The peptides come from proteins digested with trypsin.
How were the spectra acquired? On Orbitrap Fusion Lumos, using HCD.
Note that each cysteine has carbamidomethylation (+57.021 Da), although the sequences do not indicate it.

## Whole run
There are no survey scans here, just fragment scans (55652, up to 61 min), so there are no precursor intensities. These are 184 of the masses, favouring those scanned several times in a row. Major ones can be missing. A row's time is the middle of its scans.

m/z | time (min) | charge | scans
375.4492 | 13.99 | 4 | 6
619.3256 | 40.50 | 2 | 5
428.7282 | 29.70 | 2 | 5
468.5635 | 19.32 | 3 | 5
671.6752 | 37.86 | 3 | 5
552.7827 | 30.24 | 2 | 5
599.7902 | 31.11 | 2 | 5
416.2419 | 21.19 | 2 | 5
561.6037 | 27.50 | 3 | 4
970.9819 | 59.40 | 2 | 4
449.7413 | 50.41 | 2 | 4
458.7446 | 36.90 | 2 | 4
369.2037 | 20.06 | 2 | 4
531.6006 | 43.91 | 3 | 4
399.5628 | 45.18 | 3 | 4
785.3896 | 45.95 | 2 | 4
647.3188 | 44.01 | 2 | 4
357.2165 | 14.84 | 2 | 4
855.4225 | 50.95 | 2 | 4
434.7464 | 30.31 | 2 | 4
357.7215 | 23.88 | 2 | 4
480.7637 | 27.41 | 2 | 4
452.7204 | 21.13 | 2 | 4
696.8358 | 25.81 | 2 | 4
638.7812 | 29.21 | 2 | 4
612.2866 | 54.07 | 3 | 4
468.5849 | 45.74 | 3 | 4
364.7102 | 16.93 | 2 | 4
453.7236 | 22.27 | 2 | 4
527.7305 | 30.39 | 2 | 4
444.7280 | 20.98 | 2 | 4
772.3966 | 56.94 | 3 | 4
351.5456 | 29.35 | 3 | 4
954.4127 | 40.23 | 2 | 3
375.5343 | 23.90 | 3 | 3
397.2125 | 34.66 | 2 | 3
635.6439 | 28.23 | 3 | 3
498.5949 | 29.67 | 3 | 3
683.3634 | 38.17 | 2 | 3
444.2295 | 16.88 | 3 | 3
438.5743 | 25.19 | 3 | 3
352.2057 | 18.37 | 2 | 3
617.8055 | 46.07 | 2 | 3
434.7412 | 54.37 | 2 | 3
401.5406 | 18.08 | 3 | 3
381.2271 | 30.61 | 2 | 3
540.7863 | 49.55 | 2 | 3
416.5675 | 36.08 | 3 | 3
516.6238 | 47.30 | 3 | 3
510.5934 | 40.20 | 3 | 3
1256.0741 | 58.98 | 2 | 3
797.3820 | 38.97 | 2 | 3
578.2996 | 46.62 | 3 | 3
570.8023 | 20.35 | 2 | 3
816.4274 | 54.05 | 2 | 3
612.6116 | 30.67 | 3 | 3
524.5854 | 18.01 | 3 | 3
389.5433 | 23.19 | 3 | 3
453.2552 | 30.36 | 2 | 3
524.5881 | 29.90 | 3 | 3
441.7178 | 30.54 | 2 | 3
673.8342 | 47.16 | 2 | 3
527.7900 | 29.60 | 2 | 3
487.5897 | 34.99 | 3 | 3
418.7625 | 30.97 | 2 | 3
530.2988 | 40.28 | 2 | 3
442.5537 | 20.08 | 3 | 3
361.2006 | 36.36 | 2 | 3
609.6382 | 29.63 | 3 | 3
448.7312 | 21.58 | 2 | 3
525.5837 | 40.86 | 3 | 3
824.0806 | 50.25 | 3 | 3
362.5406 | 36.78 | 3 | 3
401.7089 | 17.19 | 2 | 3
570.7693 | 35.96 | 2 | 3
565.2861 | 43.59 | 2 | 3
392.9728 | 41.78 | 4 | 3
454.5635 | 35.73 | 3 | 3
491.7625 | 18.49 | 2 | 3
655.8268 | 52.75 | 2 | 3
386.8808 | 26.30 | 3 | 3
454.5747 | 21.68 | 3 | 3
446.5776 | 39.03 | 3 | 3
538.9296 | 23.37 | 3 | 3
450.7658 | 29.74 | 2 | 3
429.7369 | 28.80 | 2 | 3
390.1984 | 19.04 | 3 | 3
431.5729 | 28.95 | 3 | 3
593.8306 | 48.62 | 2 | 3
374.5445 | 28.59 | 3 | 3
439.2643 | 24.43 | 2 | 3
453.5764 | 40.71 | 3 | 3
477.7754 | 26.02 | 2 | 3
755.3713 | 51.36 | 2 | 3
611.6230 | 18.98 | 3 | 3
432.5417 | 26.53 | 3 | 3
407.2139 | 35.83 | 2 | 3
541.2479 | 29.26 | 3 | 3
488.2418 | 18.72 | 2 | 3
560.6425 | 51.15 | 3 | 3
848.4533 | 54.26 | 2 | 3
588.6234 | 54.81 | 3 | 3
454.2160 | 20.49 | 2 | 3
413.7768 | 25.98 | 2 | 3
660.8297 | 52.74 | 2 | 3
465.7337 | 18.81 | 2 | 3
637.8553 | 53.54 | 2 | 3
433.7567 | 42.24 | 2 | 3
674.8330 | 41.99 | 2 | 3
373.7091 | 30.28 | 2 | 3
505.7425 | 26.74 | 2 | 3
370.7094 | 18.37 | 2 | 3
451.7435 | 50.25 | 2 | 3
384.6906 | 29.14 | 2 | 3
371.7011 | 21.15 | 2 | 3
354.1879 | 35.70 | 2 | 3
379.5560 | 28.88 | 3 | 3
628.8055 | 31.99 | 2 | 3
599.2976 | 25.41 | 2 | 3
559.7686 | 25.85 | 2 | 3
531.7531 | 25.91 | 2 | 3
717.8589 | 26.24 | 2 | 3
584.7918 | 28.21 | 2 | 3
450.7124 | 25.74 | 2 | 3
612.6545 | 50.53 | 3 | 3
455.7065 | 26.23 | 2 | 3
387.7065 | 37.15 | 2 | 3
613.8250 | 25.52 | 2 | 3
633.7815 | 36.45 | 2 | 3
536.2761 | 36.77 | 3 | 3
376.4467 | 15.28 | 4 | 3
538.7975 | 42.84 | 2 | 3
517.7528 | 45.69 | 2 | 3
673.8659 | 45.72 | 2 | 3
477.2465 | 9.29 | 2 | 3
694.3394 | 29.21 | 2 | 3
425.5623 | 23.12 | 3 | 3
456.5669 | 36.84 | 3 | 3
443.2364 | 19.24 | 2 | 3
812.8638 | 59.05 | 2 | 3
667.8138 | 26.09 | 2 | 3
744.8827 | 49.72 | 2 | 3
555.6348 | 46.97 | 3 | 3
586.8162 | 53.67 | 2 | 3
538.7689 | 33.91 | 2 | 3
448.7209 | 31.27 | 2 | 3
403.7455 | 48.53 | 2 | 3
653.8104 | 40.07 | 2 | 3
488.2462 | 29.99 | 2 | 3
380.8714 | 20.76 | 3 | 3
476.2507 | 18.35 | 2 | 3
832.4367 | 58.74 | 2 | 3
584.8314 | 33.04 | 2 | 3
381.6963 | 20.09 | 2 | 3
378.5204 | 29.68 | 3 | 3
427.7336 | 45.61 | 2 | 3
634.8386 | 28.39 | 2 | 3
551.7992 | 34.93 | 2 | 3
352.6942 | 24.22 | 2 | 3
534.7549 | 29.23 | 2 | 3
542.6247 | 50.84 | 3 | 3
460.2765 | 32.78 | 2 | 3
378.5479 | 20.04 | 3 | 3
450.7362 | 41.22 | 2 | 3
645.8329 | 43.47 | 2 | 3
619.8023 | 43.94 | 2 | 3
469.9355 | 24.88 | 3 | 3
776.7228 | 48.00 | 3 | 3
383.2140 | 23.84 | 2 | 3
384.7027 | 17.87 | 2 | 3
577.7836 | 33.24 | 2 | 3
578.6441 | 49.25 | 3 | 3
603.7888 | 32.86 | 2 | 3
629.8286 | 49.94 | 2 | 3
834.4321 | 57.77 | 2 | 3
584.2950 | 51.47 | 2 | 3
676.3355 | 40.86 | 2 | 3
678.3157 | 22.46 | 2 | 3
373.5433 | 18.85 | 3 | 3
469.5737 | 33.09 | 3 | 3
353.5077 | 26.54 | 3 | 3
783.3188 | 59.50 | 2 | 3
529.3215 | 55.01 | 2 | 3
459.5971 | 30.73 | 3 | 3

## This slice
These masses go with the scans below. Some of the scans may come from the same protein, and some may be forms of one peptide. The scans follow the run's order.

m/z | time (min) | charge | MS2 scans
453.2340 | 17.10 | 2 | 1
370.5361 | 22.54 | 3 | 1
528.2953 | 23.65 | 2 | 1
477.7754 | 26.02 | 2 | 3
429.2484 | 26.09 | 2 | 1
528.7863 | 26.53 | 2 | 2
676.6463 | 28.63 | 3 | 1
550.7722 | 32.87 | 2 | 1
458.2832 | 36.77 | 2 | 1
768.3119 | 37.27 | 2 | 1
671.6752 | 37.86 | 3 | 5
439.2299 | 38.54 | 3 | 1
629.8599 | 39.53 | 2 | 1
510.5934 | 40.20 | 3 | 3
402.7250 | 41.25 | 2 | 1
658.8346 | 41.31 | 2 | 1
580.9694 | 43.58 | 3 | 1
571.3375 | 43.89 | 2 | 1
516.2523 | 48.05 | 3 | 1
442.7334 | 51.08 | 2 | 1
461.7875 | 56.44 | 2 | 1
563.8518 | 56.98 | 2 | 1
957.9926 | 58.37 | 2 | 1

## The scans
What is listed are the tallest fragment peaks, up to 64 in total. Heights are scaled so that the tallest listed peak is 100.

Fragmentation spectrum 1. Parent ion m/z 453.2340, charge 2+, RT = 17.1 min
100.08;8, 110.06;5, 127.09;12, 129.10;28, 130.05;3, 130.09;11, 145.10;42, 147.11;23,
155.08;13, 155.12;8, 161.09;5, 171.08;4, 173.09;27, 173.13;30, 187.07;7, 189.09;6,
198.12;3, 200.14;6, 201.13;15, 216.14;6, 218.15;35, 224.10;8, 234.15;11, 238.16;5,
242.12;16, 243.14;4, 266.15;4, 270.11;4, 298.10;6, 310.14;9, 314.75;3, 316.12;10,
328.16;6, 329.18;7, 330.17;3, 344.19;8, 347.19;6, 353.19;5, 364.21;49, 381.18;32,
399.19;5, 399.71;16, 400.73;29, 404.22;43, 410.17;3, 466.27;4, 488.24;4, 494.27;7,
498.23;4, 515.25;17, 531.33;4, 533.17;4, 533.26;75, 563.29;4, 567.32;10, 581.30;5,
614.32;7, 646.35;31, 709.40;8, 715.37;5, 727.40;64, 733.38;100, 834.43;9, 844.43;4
Fragment assignments:
147.11: y1 +K
218.15: y2 +A
347.19: y3 +E
404.22: y4 +G
533.26: y5 +E
646.35: y6 +I
733.38: y7 +S
834.43: y8 +T
173.09: b2 +AT
129.10: y1-H2O
130.09: y1-NH3
200.14: y2-H2O
201.13: y2-NH3
329.18: y3-H2O
330.17: y3-NH3
515.25: y5-H2O
715.37: y7-H2O
155.08: b2-H2O
242.12: b3-H2O
145.10: a2
161.09: internal-TS-CO
171.08: internal-TS-H2O
187.07: internal-EG
189.09: internal-TS
243.14: internal-IE
298.10: internal-EGE-H2O
316.12: internal-EGE
Possible peptides:
- ATSIEGEAK: 0.99

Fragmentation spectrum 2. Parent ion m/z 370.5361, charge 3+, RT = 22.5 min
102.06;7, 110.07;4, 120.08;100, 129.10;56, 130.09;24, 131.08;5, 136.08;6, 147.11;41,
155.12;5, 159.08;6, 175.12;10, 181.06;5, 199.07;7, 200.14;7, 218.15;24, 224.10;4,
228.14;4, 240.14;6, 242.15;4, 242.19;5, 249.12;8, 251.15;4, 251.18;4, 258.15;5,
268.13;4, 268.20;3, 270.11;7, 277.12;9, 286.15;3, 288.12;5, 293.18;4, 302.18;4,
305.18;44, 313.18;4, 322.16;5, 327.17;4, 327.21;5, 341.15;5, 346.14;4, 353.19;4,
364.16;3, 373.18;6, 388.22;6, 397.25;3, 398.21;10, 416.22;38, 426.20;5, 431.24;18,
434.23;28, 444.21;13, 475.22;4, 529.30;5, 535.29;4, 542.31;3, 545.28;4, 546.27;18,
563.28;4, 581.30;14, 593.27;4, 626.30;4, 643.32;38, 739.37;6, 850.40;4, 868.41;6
Fragment assignments:
147.11: y1 +K
218.15: y2 +A
305.18: y3 +S
434.23: y4 +E
581.30: y5 +F
739.37: y7 +SA
868.41: y8 +E
242.19: b2 +IK
529.30: b5 +ESA
129.10: y1-H2O
130.09: y1-NH3
200.14: y2-H2O
416.22: y4-H2O
563.28: y5-H2O
850.40: y8-H2O
426.20: y8-NH3^2
131.08: internal-SA-CO
159.08: internal-SA
240.14: internal-KE-H2O
249.12: internal-FE-CO
258.15: internal-KE
270.11: internal-ESA-H2O
277.12: internal-FE
288.12: internal-ESA
346.14: internal-FES-H2O
364.16: internal-FES
102.06: immonium E
120.08: immonium F
Possible peptides:
- IKESAFESAK: 0.99

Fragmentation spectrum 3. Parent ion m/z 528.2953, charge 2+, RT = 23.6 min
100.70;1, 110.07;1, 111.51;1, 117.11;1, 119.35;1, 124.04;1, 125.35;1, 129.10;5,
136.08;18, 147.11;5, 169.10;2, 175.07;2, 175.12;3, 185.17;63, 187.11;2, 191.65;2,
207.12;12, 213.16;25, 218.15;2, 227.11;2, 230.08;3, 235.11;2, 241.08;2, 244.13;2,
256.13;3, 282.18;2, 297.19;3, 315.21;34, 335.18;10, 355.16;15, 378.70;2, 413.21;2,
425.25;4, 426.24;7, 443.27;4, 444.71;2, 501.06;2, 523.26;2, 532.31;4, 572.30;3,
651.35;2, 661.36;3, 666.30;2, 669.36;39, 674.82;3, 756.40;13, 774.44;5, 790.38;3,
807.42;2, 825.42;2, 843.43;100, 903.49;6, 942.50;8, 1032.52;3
Fragment assignments:
147.11: y1 +K
218.15: y2 +A
315.21: y3 +P
443.27: y4 +Q
572.30: y5 +E
669.36: y6 +P
335.18: y6^2
756.40: y7 +S
378.70: y7^2
843.43: y8 +S
942.50: y9 +V
213.16: b2 +LV
129.10: y1-H2O
297.19: y3-H2O
425.25: y4-H2O
426.24: y4-NH3
651.35: y6-H2O
825.42: y8-H2O
413.21: y8-H2O^2
282.18: b3-H2O
185.17: a2
169.10: internal-PA
175.07: internal-SS
187.11: internal-VS
227.11: internal-PE
355.16: internal-PEQ
523.26: internal-PEQPA
Possible peptides:
- LVSSPEQPAK: 0.99

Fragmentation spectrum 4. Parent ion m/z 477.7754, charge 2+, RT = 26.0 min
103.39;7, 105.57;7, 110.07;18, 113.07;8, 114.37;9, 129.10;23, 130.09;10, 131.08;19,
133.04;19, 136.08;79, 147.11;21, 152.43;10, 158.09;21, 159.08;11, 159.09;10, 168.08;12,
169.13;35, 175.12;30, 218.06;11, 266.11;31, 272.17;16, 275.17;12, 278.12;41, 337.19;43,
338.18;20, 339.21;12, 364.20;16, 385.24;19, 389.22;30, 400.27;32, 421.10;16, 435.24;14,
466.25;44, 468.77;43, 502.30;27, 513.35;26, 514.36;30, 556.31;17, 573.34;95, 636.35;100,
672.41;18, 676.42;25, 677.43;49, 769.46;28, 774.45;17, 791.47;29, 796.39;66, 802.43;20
Fragment assignments:
147.11: y1 +K
275.17: y2 +Q
389.22: y3 +N
502.30: y4 +L
573.34: y5 +A
672.41: y6 +V
769.46: y7 +P
385.24: y7^2
129.10: y1-H2O
130.09: y1-NH3
556.31: y5-NH3
168.08: b2-H2O
266.11: b3-NH3
364.20: b4-H2O
435.24: b5-H2O
158.09: a2
468.77: parent-H2O^2
Possible peptides:
- QGPVALNQK: 0.99

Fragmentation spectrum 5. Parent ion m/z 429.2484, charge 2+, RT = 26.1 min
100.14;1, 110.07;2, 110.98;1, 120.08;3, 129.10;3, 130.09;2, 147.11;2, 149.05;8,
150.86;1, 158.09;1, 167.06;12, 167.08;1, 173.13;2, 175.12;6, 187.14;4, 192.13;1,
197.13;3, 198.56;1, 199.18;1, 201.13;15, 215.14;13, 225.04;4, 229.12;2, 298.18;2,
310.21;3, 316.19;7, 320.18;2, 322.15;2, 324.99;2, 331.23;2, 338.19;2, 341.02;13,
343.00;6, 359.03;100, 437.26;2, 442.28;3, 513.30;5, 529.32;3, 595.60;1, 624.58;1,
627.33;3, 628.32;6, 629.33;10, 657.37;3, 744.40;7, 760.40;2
Fragment assignments:
175.12: y1 +R
442.28: y4 +PIG
529.32: y5 +S
657.37: y6 +Q
744.40: y7 +S
201.13: b2 +IS
158.09: y1-NH3
320.18: y6-H2O^2
173.13: a2
Possible peptides:
- ISQSPIGR: 0.99

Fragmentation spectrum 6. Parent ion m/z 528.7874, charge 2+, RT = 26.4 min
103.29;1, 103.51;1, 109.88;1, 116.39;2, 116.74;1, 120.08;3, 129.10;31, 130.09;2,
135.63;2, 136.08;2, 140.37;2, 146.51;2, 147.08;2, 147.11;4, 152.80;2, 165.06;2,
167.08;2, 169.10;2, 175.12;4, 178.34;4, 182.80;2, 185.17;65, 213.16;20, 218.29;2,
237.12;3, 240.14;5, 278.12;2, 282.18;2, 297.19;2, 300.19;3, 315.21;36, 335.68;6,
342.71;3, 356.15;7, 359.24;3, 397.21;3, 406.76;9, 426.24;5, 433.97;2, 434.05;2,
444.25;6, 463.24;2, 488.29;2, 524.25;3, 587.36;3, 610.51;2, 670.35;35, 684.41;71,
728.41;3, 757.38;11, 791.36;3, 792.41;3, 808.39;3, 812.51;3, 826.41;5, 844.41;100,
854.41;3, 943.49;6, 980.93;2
Against scan 3, this peptide measures about 0.98 Da heavier. Recurring here: scan 3's b2, y1 and y3. Shifted by that mass, divided by the ion's charge: scan 3's y4 to 444.25, y6 to 670.35, y6^2 to 335.68, y7 to 757.38, y8 to 844.41.
Fragment assignments:
147.11: y1 +K
315.21: y3 +PA
444.25: y4 +Q[Deamidated]
670.35: y6 +PE
335.68: y6^2
757.38: y7 +S
844.41: y8 +S
943.49: y9 +V
213.16: b2 +LV
300.19: b3 +S
129.10: y1-H2O
130.09: y1-NH3
297.19: y3-H2O
426.24: y4-H2O
463.24: y9-H2O^2
282.18: b3-H2O
185.17: a2
169.10: internal-PA
356.15: internal-PEQ[Deamidated]
Possible peptides:
- LVSSPEQ[Deamidated]PAK: 0.99

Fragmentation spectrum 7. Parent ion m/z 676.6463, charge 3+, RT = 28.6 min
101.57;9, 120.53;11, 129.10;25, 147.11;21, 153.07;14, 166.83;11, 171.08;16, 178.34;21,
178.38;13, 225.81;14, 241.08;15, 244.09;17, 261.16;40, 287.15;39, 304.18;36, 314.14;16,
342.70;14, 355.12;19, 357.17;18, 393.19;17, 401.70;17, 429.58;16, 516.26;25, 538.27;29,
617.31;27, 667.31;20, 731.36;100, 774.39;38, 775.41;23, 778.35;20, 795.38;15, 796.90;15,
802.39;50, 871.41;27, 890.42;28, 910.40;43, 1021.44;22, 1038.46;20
Fragment assignments:
147.11: y1 +K
261.16: y2 +N
538.27: y4 +NY
667.31: y5 +E
910.40: y7 +DQ
1038.46: y8 +Q
304.18: b2 +FR
516.26: b4 +PD
617.31: b5 +T
731.36: b6 +N
802.39: b7 +A
401.70: b7^2
129.10: y1-H2O
778.35: y6-NH3
1021.44: y8-NH3
287.15: b2-NH3
357.17: b6-H2O^2
393.19: b7-NH3^2
871.41: b8-H2O
774.39: a7
244.09: internal-QD
314.14: internal-PDT
Possible peptides:
- FRPDTNASTQDQENYNK: 0.99

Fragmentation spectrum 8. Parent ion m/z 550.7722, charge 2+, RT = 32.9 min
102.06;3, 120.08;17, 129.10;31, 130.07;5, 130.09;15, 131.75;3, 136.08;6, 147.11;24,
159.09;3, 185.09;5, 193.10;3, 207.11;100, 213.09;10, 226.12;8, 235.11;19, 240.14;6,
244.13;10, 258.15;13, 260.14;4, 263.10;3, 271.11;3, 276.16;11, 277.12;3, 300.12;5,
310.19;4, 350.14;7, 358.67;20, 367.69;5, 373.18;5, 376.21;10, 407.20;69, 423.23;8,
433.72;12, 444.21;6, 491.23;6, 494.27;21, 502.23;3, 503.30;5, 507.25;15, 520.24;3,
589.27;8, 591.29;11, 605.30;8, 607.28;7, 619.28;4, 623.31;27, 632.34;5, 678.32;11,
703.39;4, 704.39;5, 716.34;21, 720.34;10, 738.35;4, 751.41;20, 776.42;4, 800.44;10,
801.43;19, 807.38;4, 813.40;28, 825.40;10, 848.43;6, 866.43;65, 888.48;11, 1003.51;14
Fragment assignments:
147.11: y1 +K
276.16: y2 +E
423.23: y3 +F
494.27: y4 +A
623.31: y5 +E
751.41: y6 +K
376.21: y6^2
866.43: y7 +D
433.72: y7^2
507.25: y8^2 +F
235.11: b2 +SF
350.14: b3 +D
607.28: b5 +KE
678.32: b6 +A
825.40: b7 +F
129.10: y1-H2O
130.09: y1-NH3
258.15: y2-H2O
605.30: y5-H2O
367.69: y6-NH3^2
848.43: y7-H2O
589.27: b5-H2O
807.38: b7-H2O
207.11: a2
244.13: internal-DK
263.10: internal-FD
277.12: internal-FE
373.18: internal-DKE
444.21: internal-DKEA
520.24: internal-FDKE
102.06: immonium E
120.08: immonium F
Possible peptides:
- SFDKEAFEK: 0.99

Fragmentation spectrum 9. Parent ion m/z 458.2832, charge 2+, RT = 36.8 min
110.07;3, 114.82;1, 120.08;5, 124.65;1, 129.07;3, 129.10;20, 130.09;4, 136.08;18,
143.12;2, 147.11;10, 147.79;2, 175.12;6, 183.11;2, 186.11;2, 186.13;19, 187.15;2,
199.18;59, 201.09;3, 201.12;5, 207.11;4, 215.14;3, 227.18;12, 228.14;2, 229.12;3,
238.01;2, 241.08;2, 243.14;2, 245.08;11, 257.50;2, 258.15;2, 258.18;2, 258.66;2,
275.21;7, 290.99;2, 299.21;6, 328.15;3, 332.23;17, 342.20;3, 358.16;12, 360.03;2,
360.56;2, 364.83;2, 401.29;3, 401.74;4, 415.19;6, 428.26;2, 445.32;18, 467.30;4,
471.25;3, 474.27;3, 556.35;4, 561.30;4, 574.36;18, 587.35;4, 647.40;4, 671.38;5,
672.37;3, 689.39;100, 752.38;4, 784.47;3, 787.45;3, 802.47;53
Fragment assignments:
147.11: y1 +K
275.21: y2 +K
332.23: y3 +G
445.32: y4 +L
574.36: y5 +E
689.39: y6 +D
802.47: y7 +L
401.74: y7^2
227.18: b2 +LL
342.20: b3 +D
471.25: b4 +E
129.10: y1-H2O
130.09: y1-NH3
258.18: y2-NH3
556.35: y5-H2O
671.38: y6-H2O
672.37: y6-NH3
784.47: y7-H2O
199.18: a2
186.13: internal-GK
201.12: internal-LD-CO
215.14: internal-EL-CO
229.12: internal-LD
243.14: internal-EL
245.08: internal-DE
299.21: internal-LGK
358.16: internal-LDE
415.19: internal-DELG
428.26: internal-ELGK
Possible peptides:
- LLDELGKK: 0.99

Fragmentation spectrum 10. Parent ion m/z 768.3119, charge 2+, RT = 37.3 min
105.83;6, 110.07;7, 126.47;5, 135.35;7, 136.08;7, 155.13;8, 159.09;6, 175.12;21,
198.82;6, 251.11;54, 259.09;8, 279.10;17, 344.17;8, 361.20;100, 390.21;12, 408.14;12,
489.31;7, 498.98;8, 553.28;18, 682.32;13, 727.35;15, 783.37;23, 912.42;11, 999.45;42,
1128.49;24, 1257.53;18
Fragment assignments:
175.12: y1 +R
390.21: y3 +SQ
553.28: y4 +Y
682.32: y5 +E
783.37: y6 +T
912.42: y7 +E
999.45: y8 +S
1128.49: y9 +E
1257.53: y10 +E
279.10: b2 +DY
408.14: b3 +E
251.11: a2
259.09: internal-EE
136.08: immonium Y
Possible peptides:
- DYEESETEYSQR: 0.90

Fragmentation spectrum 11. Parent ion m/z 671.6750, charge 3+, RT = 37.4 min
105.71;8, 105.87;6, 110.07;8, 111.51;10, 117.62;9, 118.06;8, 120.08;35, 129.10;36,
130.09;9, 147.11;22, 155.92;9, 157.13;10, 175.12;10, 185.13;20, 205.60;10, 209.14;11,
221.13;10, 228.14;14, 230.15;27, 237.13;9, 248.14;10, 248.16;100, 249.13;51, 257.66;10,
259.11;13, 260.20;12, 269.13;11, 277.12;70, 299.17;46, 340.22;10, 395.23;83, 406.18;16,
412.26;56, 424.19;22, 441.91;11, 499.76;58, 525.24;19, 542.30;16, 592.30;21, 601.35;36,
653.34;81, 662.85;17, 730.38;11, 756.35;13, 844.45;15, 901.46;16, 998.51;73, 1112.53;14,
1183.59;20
Fragment assignments:
175.12: y1 +R
601.35: y5
730.38: y6 +Q[Deamidated]
998.51: y9 +PGN
499.76: y9^2
1183.59: y11 +AN
592.30: y11^2
185.13: b2 +IA
901.46: b9
157.13: a2
269.13: internal-NPG
120.08: immonium F
Possible peptides:
- IAGNNNFVANPGNQ[Deamidated]PSNKR: 0.75
- IAGNNNFVANPGN[Deamidated]QPSNKR: 0.15
Positional isomers that this scan does not fully resolve.

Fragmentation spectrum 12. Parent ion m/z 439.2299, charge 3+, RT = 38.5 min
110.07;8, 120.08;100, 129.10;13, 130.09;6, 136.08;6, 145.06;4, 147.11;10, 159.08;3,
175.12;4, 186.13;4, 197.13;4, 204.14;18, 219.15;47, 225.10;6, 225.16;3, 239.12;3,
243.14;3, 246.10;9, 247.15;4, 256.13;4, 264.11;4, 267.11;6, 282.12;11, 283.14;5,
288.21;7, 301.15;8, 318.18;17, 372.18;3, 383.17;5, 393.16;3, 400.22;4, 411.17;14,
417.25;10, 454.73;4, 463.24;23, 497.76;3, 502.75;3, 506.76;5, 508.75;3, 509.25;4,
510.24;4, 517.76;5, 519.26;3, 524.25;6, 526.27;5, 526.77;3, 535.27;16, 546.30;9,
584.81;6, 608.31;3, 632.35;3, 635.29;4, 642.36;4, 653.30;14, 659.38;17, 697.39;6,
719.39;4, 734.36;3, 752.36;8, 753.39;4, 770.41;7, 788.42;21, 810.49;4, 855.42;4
Fragment assignments:
147.11: y1 +K
204.14: y2 +G
318.18: y3 +N
417.25: y4 +V
546.30: y5 +E
659.38: y6 +L
788.42: y7 +E
463.24: y8^2 +H
506.76: y9^2 +S
535.27: y10^2 +G
584.81: y11^2 +V
247.15: b2 +FV
129.10: y1-H2O
130.09: y1-NH3
186.13: y2-H2O
301.15: y3-NH3
400.22: y4-NH3
642.36: y6-NH3
770.41: y7-H2O
454.73: y8-NH3^2
497.76: y9-H2O^2
526.27: y10-H2O^2
526.77: y10-NH3^2
219.15: a2
145.06: internal-GS
225.10: internal-SH
239.12: internal-HE-CO
243.14: internal-EL
264.11: internal-GSH-H2O
267.11: internal-HE
282.12: internal-GSH
372.18: internal-ELE
411.17: internal-GSHE
110.07: immonium H
120.08: immonium F
Possible peptides:
- FVGSHELEVNGK: 0.99

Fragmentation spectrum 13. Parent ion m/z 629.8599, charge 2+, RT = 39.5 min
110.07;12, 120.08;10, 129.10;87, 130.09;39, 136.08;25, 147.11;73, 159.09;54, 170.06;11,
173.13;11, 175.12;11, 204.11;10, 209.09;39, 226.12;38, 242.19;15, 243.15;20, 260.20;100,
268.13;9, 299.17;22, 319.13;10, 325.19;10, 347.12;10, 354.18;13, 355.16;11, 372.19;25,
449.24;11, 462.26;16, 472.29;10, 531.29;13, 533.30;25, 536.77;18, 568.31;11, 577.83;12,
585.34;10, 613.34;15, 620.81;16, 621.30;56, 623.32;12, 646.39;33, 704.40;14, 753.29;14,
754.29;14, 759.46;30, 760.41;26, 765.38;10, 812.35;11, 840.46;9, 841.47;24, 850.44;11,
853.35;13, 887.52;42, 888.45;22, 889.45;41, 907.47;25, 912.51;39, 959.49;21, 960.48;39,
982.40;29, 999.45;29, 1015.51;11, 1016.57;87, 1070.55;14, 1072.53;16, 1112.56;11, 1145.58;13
Fragment assignments:
147.11: y1 +K
260.20: y2 +L
462.26: y4 +SD
533.30: y5 +A
646.39: y6 +L
759.46: y7 +I
887.52: y8 +Q
1016.57: y9 +E
243.15: b2 +NK
372.19: b3 +E
613.34: b5 +QI
129.10: y1-H2O
130.09: y1-NH3
242.19: y2-H2O
226.12: b2-NH3
354.18: b3-H2O
355.16: b3-NH3
585.34: a5
Possible peptides:
- NKEQILASDLK: 0.99

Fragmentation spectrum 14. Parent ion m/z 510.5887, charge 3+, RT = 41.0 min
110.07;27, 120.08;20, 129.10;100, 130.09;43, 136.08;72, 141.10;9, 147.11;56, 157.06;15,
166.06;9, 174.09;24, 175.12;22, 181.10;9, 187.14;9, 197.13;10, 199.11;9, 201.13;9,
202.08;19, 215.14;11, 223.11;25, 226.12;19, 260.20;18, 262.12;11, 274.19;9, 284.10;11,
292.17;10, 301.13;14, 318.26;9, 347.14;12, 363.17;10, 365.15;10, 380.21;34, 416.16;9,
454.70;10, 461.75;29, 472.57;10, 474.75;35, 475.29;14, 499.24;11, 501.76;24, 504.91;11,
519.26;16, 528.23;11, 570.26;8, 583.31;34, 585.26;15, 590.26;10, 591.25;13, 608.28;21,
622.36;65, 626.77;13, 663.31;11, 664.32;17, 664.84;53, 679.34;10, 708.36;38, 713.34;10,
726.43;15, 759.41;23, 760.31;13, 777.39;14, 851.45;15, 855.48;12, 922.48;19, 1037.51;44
Fragment assignments:
147.11: y1 +K
260.20: y2 +L
475.29: y4 +NT
622.36: y5 +F
759.41: y6 +H
380.21: y6^2
922.48: y7 +Y
461.75: y7^2
1037.51: y8 +D
519.26: y8^2
583.31: y9^2 +K
664.84: y10^2 +Y
708.36: y11^2 +S
472.57: y11^3
202.08: b2 +NS
365.15: b3 +Y
608.28: b5 +KD
454.70: b7^2 +YH
528.23: b8^2 +F
585.26: b9^2 +N
129.10: y1-H2O
130.09: y1-NH3
347.14: b3-H2O
590.26: b5-H2O
591.25: b5-NH3
626.77: b10-H2O^2
174.09: a2
504.91: parent-NH3^3
187.14: internal-TL-CO
197.13: internal-TL-H2O
215.14: internal-TL
262.12: internal-FN
292.17: internal-YK
301.13: internal-YH
363.17: internal-FNT
570.26: internal-YKDY
110.07: immonium H
120.08: immonium F
136.08: immonium Y
Possible peptides:
- NSYKDYHFNTLK: 0.99

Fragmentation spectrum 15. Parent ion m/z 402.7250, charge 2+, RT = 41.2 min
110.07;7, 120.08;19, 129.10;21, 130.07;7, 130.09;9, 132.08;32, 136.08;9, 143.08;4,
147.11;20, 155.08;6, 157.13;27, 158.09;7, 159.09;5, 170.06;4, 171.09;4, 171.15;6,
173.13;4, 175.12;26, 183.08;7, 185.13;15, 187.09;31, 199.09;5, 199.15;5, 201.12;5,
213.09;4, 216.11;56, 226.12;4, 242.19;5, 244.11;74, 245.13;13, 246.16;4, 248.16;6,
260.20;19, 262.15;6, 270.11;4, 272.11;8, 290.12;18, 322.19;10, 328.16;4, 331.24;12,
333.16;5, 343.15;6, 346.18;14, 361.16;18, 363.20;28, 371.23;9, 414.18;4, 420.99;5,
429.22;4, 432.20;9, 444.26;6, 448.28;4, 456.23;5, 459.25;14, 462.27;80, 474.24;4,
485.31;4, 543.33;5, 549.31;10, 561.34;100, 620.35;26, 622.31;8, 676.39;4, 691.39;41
Fragment assignments:
175.12: y1 +R
262.15: y2 +S
363.20: y3 +T
462.27: y4 +V
561.34: y5 +V
244.11: b2 +GW
158.09: y1-NH3
245.13: y2-NH3
346.18: y3-NH3
444.26: y4-H2O
543.33: y5-H2O
216.11: a2
171.15: internal-VV-CO
173.13: internal-VT-CO
199.15: internal-VV
201.12: internal-VT
159.09: immonium W
Possible peptides:
- GWVVTSR: 0.99

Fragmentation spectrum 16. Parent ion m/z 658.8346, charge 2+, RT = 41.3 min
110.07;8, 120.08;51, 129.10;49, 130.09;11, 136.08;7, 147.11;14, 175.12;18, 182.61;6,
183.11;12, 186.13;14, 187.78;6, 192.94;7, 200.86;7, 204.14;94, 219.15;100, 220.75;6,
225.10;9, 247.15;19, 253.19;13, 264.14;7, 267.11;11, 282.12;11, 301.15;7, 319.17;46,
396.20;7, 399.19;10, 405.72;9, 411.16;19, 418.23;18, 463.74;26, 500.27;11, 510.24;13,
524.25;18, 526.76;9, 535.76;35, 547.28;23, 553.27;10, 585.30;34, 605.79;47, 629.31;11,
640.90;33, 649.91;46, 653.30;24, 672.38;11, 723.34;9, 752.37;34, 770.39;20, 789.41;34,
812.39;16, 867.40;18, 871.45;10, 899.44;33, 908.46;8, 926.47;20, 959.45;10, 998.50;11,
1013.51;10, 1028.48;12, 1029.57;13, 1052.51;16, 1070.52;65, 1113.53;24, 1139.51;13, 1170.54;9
Relative to scan 12, the neutral mass is about 0.99 Da heavier. The peaks in common include that scan's b2, y1 and y2. Moved by the same mass, divided by the ion's charge: that scan's y3 to 319.17, y4 to 418.23, y5 to 547.28, y7 to 789.41, y8^2 to 463.74.
Fragment assignments:
147.11: y1 +K
204.14: y2 +G
319.17: y3 +N[Deamidated]
418.23: y4 +V
547.28: y5 +E
789.41: y7 +EL
926.47: y8 +H
463.74: y8^2
1013.51: y9 +S
1070.52: y10 +G
535.76: y10^2
585.30: y11^2 +V
247.15: b2 +FV
770.39: b7
899.44: b8 +E
998.50: b9 +V
1113.53: b10 +N[Deamidated]
1170.54: b11 +G
129.10: y1-H2O
130.09: y1-NH3
186.13: y2-H2O
301.15: y3-H2O
908.46: y8-H2O
1052.51: y10-H2O
526.76: y10-H2O^2
510.24: b5-H2O
752.37: b7-H2O
219.15: a2
225.10: internal-SH
267.11: internal-HE
282.12: internal-GSH
411.16: internal-GSHE
110.07: immonium H
120.08: immonium F
Possible peptides:
- FVGSHELEVN[Deamidated]GK: 0.99

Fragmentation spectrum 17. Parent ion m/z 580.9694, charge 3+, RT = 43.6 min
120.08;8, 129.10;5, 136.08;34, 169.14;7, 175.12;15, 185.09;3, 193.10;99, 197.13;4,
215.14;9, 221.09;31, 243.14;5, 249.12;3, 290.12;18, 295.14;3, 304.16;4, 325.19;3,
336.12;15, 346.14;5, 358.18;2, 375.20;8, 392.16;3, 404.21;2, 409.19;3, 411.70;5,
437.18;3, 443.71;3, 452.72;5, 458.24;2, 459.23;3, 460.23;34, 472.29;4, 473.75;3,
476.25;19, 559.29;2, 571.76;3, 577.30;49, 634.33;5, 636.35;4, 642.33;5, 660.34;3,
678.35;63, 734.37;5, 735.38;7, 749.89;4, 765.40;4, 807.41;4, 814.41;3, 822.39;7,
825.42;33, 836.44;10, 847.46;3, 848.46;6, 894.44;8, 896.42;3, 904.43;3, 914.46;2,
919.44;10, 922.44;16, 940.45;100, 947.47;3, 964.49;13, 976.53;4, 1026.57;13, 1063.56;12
Fragment assignments:
175.12: y1 +R
472.29: y4 +TVP
1026.57: y9
749.89: y13^2
814.41: y14^2 +E
243.14: b2 +IE
215.14: a2
Possible peptides:
- IENDDKPENTLTVPR: 0.90

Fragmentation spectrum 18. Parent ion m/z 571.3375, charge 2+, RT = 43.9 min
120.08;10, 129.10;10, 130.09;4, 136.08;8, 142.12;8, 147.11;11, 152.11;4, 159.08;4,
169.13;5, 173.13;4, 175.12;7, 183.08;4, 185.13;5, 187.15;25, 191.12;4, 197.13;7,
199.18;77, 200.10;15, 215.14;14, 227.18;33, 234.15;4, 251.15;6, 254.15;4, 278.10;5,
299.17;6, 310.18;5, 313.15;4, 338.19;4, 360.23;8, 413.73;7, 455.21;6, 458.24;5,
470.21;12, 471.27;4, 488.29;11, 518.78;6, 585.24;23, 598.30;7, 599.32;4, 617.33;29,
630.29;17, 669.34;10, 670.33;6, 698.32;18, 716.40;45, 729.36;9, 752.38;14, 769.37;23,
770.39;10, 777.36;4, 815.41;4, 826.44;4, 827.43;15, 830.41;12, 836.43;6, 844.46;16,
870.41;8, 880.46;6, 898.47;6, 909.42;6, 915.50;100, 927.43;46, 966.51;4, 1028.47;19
Fragment assignments:
147.11: y1 +K
360.23: y3 +NV
488.29: y4 +Q
617.33: y5 +E
716.40: y6 +V
844.46: y7 +Q
915.50: y8 +A
227.18: b2 +LI
129.10: y1-H2O
130.09: y1-NH3
471.27: y4-NH3
599.32: y5-H2O
827.43: y7-NH3
413.73: y7-H2O^2
898.47: y8-NH3
199.18: a2
185.13: internal-IA
200.10: internal-AQ
299.17: internal-AQV
Possible peptides:
- LIAQVEQNVK: 0.99
Further peaks fit a co-eluting peptide: HLSPYATLTVGDSSHK, charge 3, m/z 571.63; its peaks: b2 251.15, b3 338.19, y4 458.24, b5 598.30, y6 630.29, b6 669.34, y7 729.36, b7 770.39, y8 830.41

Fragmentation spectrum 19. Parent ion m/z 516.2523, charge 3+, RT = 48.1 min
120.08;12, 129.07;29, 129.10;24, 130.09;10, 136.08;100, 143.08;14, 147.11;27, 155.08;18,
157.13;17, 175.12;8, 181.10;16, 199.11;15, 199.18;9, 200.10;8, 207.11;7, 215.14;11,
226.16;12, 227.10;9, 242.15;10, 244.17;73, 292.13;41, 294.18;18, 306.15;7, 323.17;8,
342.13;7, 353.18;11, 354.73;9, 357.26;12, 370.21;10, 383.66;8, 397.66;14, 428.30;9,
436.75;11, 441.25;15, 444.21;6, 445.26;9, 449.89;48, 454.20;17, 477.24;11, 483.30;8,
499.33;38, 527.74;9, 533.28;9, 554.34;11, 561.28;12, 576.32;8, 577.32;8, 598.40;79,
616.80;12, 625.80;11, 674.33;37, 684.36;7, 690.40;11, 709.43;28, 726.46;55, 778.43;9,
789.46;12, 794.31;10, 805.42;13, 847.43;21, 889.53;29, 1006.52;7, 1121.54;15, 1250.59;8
Fragment assignments:
147.11: y1 +K
294.18: y2 +F
441.25: y3 +F
554.34: y4 +L
778.43: y6 +SH
1006.52: y8 +NN
1121.54: y9 +D
561.28: y9^2
1250.59: y10 +E
625.80: y10^2
674.33: y11^2 +P
449.89: y11^3
129.07: b2 +AG
200.10: b3 +A
129.10: y1-H2O
130.09: y1-NH3
616.80: y10-H2O^2
342.13: internal-PED
120.08: immonium F
Possible peptides:
- AGAPEDNNSHLFFK: 0.99

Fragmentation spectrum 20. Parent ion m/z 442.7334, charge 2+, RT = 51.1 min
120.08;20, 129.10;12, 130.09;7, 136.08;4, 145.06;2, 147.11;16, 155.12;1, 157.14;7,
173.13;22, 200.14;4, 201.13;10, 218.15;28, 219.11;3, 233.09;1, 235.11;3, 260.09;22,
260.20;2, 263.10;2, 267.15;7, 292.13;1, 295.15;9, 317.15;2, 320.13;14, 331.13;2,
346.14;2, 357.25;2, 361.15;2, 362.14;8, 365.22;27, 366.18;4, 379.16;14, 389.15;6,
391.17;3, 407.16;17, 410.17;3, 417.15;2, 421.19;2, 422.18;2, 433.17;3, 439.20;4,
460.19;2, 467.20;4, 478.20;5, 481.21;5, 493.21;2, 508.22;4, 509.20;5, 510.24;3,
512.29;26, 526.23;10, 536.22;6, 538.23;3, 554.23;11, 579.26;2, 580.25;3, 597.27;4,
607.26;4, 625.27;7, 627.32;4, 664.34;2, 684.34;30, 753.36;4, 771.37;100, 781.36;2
Fragment assignments:
147.11: y1 +K
218.15: y2 +A
365.22: y3 +F
512.29: y4 +F
627.32: y5 +D
684.34: y6 +G
771.37: y7 +S
201.13: b2 +IS
129.10: y1-H2O
130.09: y1-NH3
200.14: y2-H2O
753.36: y7-H2O
173.13: a2
145.06: internal-SG
219.11: internal-FA
235.11: internal-DF-CO
260.09: internal-SGD
263.10: internal-DF
267.15: internal-FF-CO
295.15: internal-FF
320.13: internal-GDF
366.18: internal-FFA
407.16: internal-SGDF
410.17: internal-DFF
467.20: internal-GDFF
481.21: internal-DFFA
120.08: immonium F
Possible peptides:
- ISGDFFAK: 0.99

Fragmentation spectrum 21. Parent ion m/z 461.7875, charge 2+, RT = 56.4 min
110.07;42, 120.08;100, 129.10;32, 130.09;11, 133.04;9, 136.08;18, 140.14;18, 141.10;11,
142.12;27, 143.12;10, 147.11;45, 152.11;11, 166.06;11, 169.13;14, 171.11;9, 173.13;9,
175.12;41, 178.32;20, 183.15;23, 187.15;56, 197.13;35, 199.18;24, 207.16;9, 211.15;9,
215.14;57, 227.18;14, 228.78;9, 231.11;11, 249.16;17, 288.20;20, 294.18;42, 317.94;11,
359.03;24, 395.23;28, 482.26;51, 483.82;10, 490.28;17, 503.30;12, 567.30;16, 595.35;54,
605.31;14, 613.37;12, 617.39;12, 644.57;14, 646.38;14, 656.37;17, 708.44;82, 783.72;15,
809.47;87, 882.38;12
Fragment assignments:
147.11: y1 +K
294.18: y2 +F
395.23: y3 +T
482.26: y4 +S
595.35: y5 +L
708.44: y6 +L
809.47: y7 +T
215.14: b2 +IT
129.10: y1-H2O
130.09: y1-NH3
197.13: b2-H2O
187.15: a2
199.18: internal-LL-CO
227.18: internal-LL
120.08: immonium F
Possible peptides:
- ITLLSTFK: 0.99

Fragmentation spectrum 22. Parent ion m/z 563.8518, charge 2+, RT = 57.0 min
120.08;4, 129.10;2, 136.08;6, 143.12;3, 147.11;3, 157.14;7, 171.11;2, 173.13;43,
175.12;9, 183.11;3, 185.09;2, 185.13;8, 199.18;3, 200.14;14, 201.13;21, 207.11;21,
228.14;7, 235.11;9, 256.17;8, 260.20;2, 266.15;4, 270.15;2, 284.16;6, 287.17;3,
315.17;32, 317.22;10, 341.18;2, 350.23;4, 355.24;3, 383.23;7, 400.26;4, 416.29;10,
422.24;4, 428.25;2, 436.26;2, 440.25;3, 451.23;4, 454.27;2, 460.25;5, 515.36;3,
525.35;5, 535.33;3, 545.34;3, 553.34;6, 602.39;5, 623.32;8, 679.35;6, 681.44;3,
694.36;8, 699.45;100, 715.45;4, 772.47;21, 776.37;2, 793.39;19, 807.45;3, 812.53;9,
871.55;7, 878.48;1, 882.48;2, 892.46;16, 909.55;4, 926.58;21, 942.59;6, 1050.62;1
Fragment assignments:
147.11: y1 +K
260.20: y2 +L
317.22: y3 +G
416.29: y4 +V
515.36: y5 +V
602.39: y6 +S
699.45: y7 +P
350.23: y7^2
812.53: y8 +I
926.58: y9 +N
201.13: b2 +SL
315.17: b3 +N
428.25: b4 +I
129.10: y1-H2O
681.44: y7-H2O
909.55: y9-NH3
183.11: b2-H2O
173.13: a2
287.17: a3
400.26: a4
143.12: internal-GL-CO
171.11: internal-GL
185.09: internal-PS
200.14: internal-LN-CO
228.14: internal-LN
256.17: internal-VVG
266.15: internal-PSV-H2O
284.16: internal-PSV
383.23: internal-PSVV
440.25: internal-PSVVG
553.34: internal-PSVVGL
Possible peptides:
- SLNIPSVVGLK: 0.99
Further peaks fit a co-eluting peptide: IINEPTAAAIAYGLDR, charge 3, m/z 563.31; its peaks: y1 175.12, y4 460.25, y5 623.32, y6 694.36, y7 807.45, y8 878.48

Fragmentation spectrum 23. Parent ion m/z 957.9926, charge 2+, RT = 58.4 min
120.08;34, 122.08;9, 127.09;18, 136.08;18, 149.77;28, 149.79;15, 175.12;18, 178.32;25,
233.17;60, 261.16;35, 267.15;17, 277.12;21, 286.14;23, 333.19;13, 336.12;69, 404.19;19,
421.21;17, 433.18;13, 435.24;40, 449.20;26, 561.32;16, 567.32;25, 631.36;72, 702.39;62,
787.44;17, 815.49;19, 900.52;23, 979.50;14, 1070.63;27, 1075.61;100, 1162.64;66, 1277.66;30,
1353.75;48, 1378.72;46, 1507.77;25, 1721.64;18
Fragment assignments:
175.12: y1 +R
435.24: y3 +PY
631.36: y5 +PV
815.49: y7 +LA
1075.61: y9 +PY
1162.64: y10 +S
1277.66: y11 +D
1378.72: y12 +T
1507.77: y13 +E
261.16: b2 +IF
233.17: a2
277.12: internal-FE
120.08: immonium F
136.08: immonium Y
Possible peptides:
- IFFETDSPYLAPVPYR: 0.99

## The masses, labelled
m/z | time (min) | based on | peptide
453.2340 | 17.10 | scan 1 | ATSIEGEAK
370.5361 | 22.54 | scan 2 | IKESAFESAK
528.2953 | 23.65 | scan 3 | LVSSPEQPAK
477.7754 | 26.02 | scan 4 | QGPVALNQK
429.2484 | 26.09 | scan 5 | ISQSPIGR
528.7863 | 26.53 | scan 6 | LVSSPEQ[Deamidated]PAK
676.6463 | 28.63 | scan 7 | FRPDTNASTQDQENYNK
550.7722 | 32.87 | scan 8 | SFDKEAFEK
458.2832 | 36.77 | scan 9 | LLDELGKK
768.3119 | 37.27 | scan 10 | DYEESETEYSQR
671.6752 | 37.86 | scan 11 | IAGNNNFVANPGNQ[Deamidated]PSNKR (site uncertain)
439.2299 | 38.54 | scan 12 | FVGSHELEVNGK
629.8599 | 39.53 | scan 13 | NKEQILASDLK
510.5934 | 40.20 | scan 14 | NSYKDYHFNTLK
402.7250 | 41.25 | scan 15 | GWVVTSR
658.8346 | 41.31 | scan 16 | FVGSHELEVN[Deamidated]GK
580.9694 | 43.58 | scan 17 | IENDDKPENTLTVPR
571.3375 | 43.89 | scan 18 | LIAQVEQNVK
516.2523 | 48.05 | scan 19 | AGAPEDNNSHLFFK
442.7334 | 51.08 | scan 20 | ISGDFFAK
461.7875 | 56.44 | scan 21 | ITLLSTFK
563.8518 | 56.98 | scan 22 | SLNIPSVVGLK
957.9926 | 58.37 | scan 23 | IFFETDSPYLAPVPYR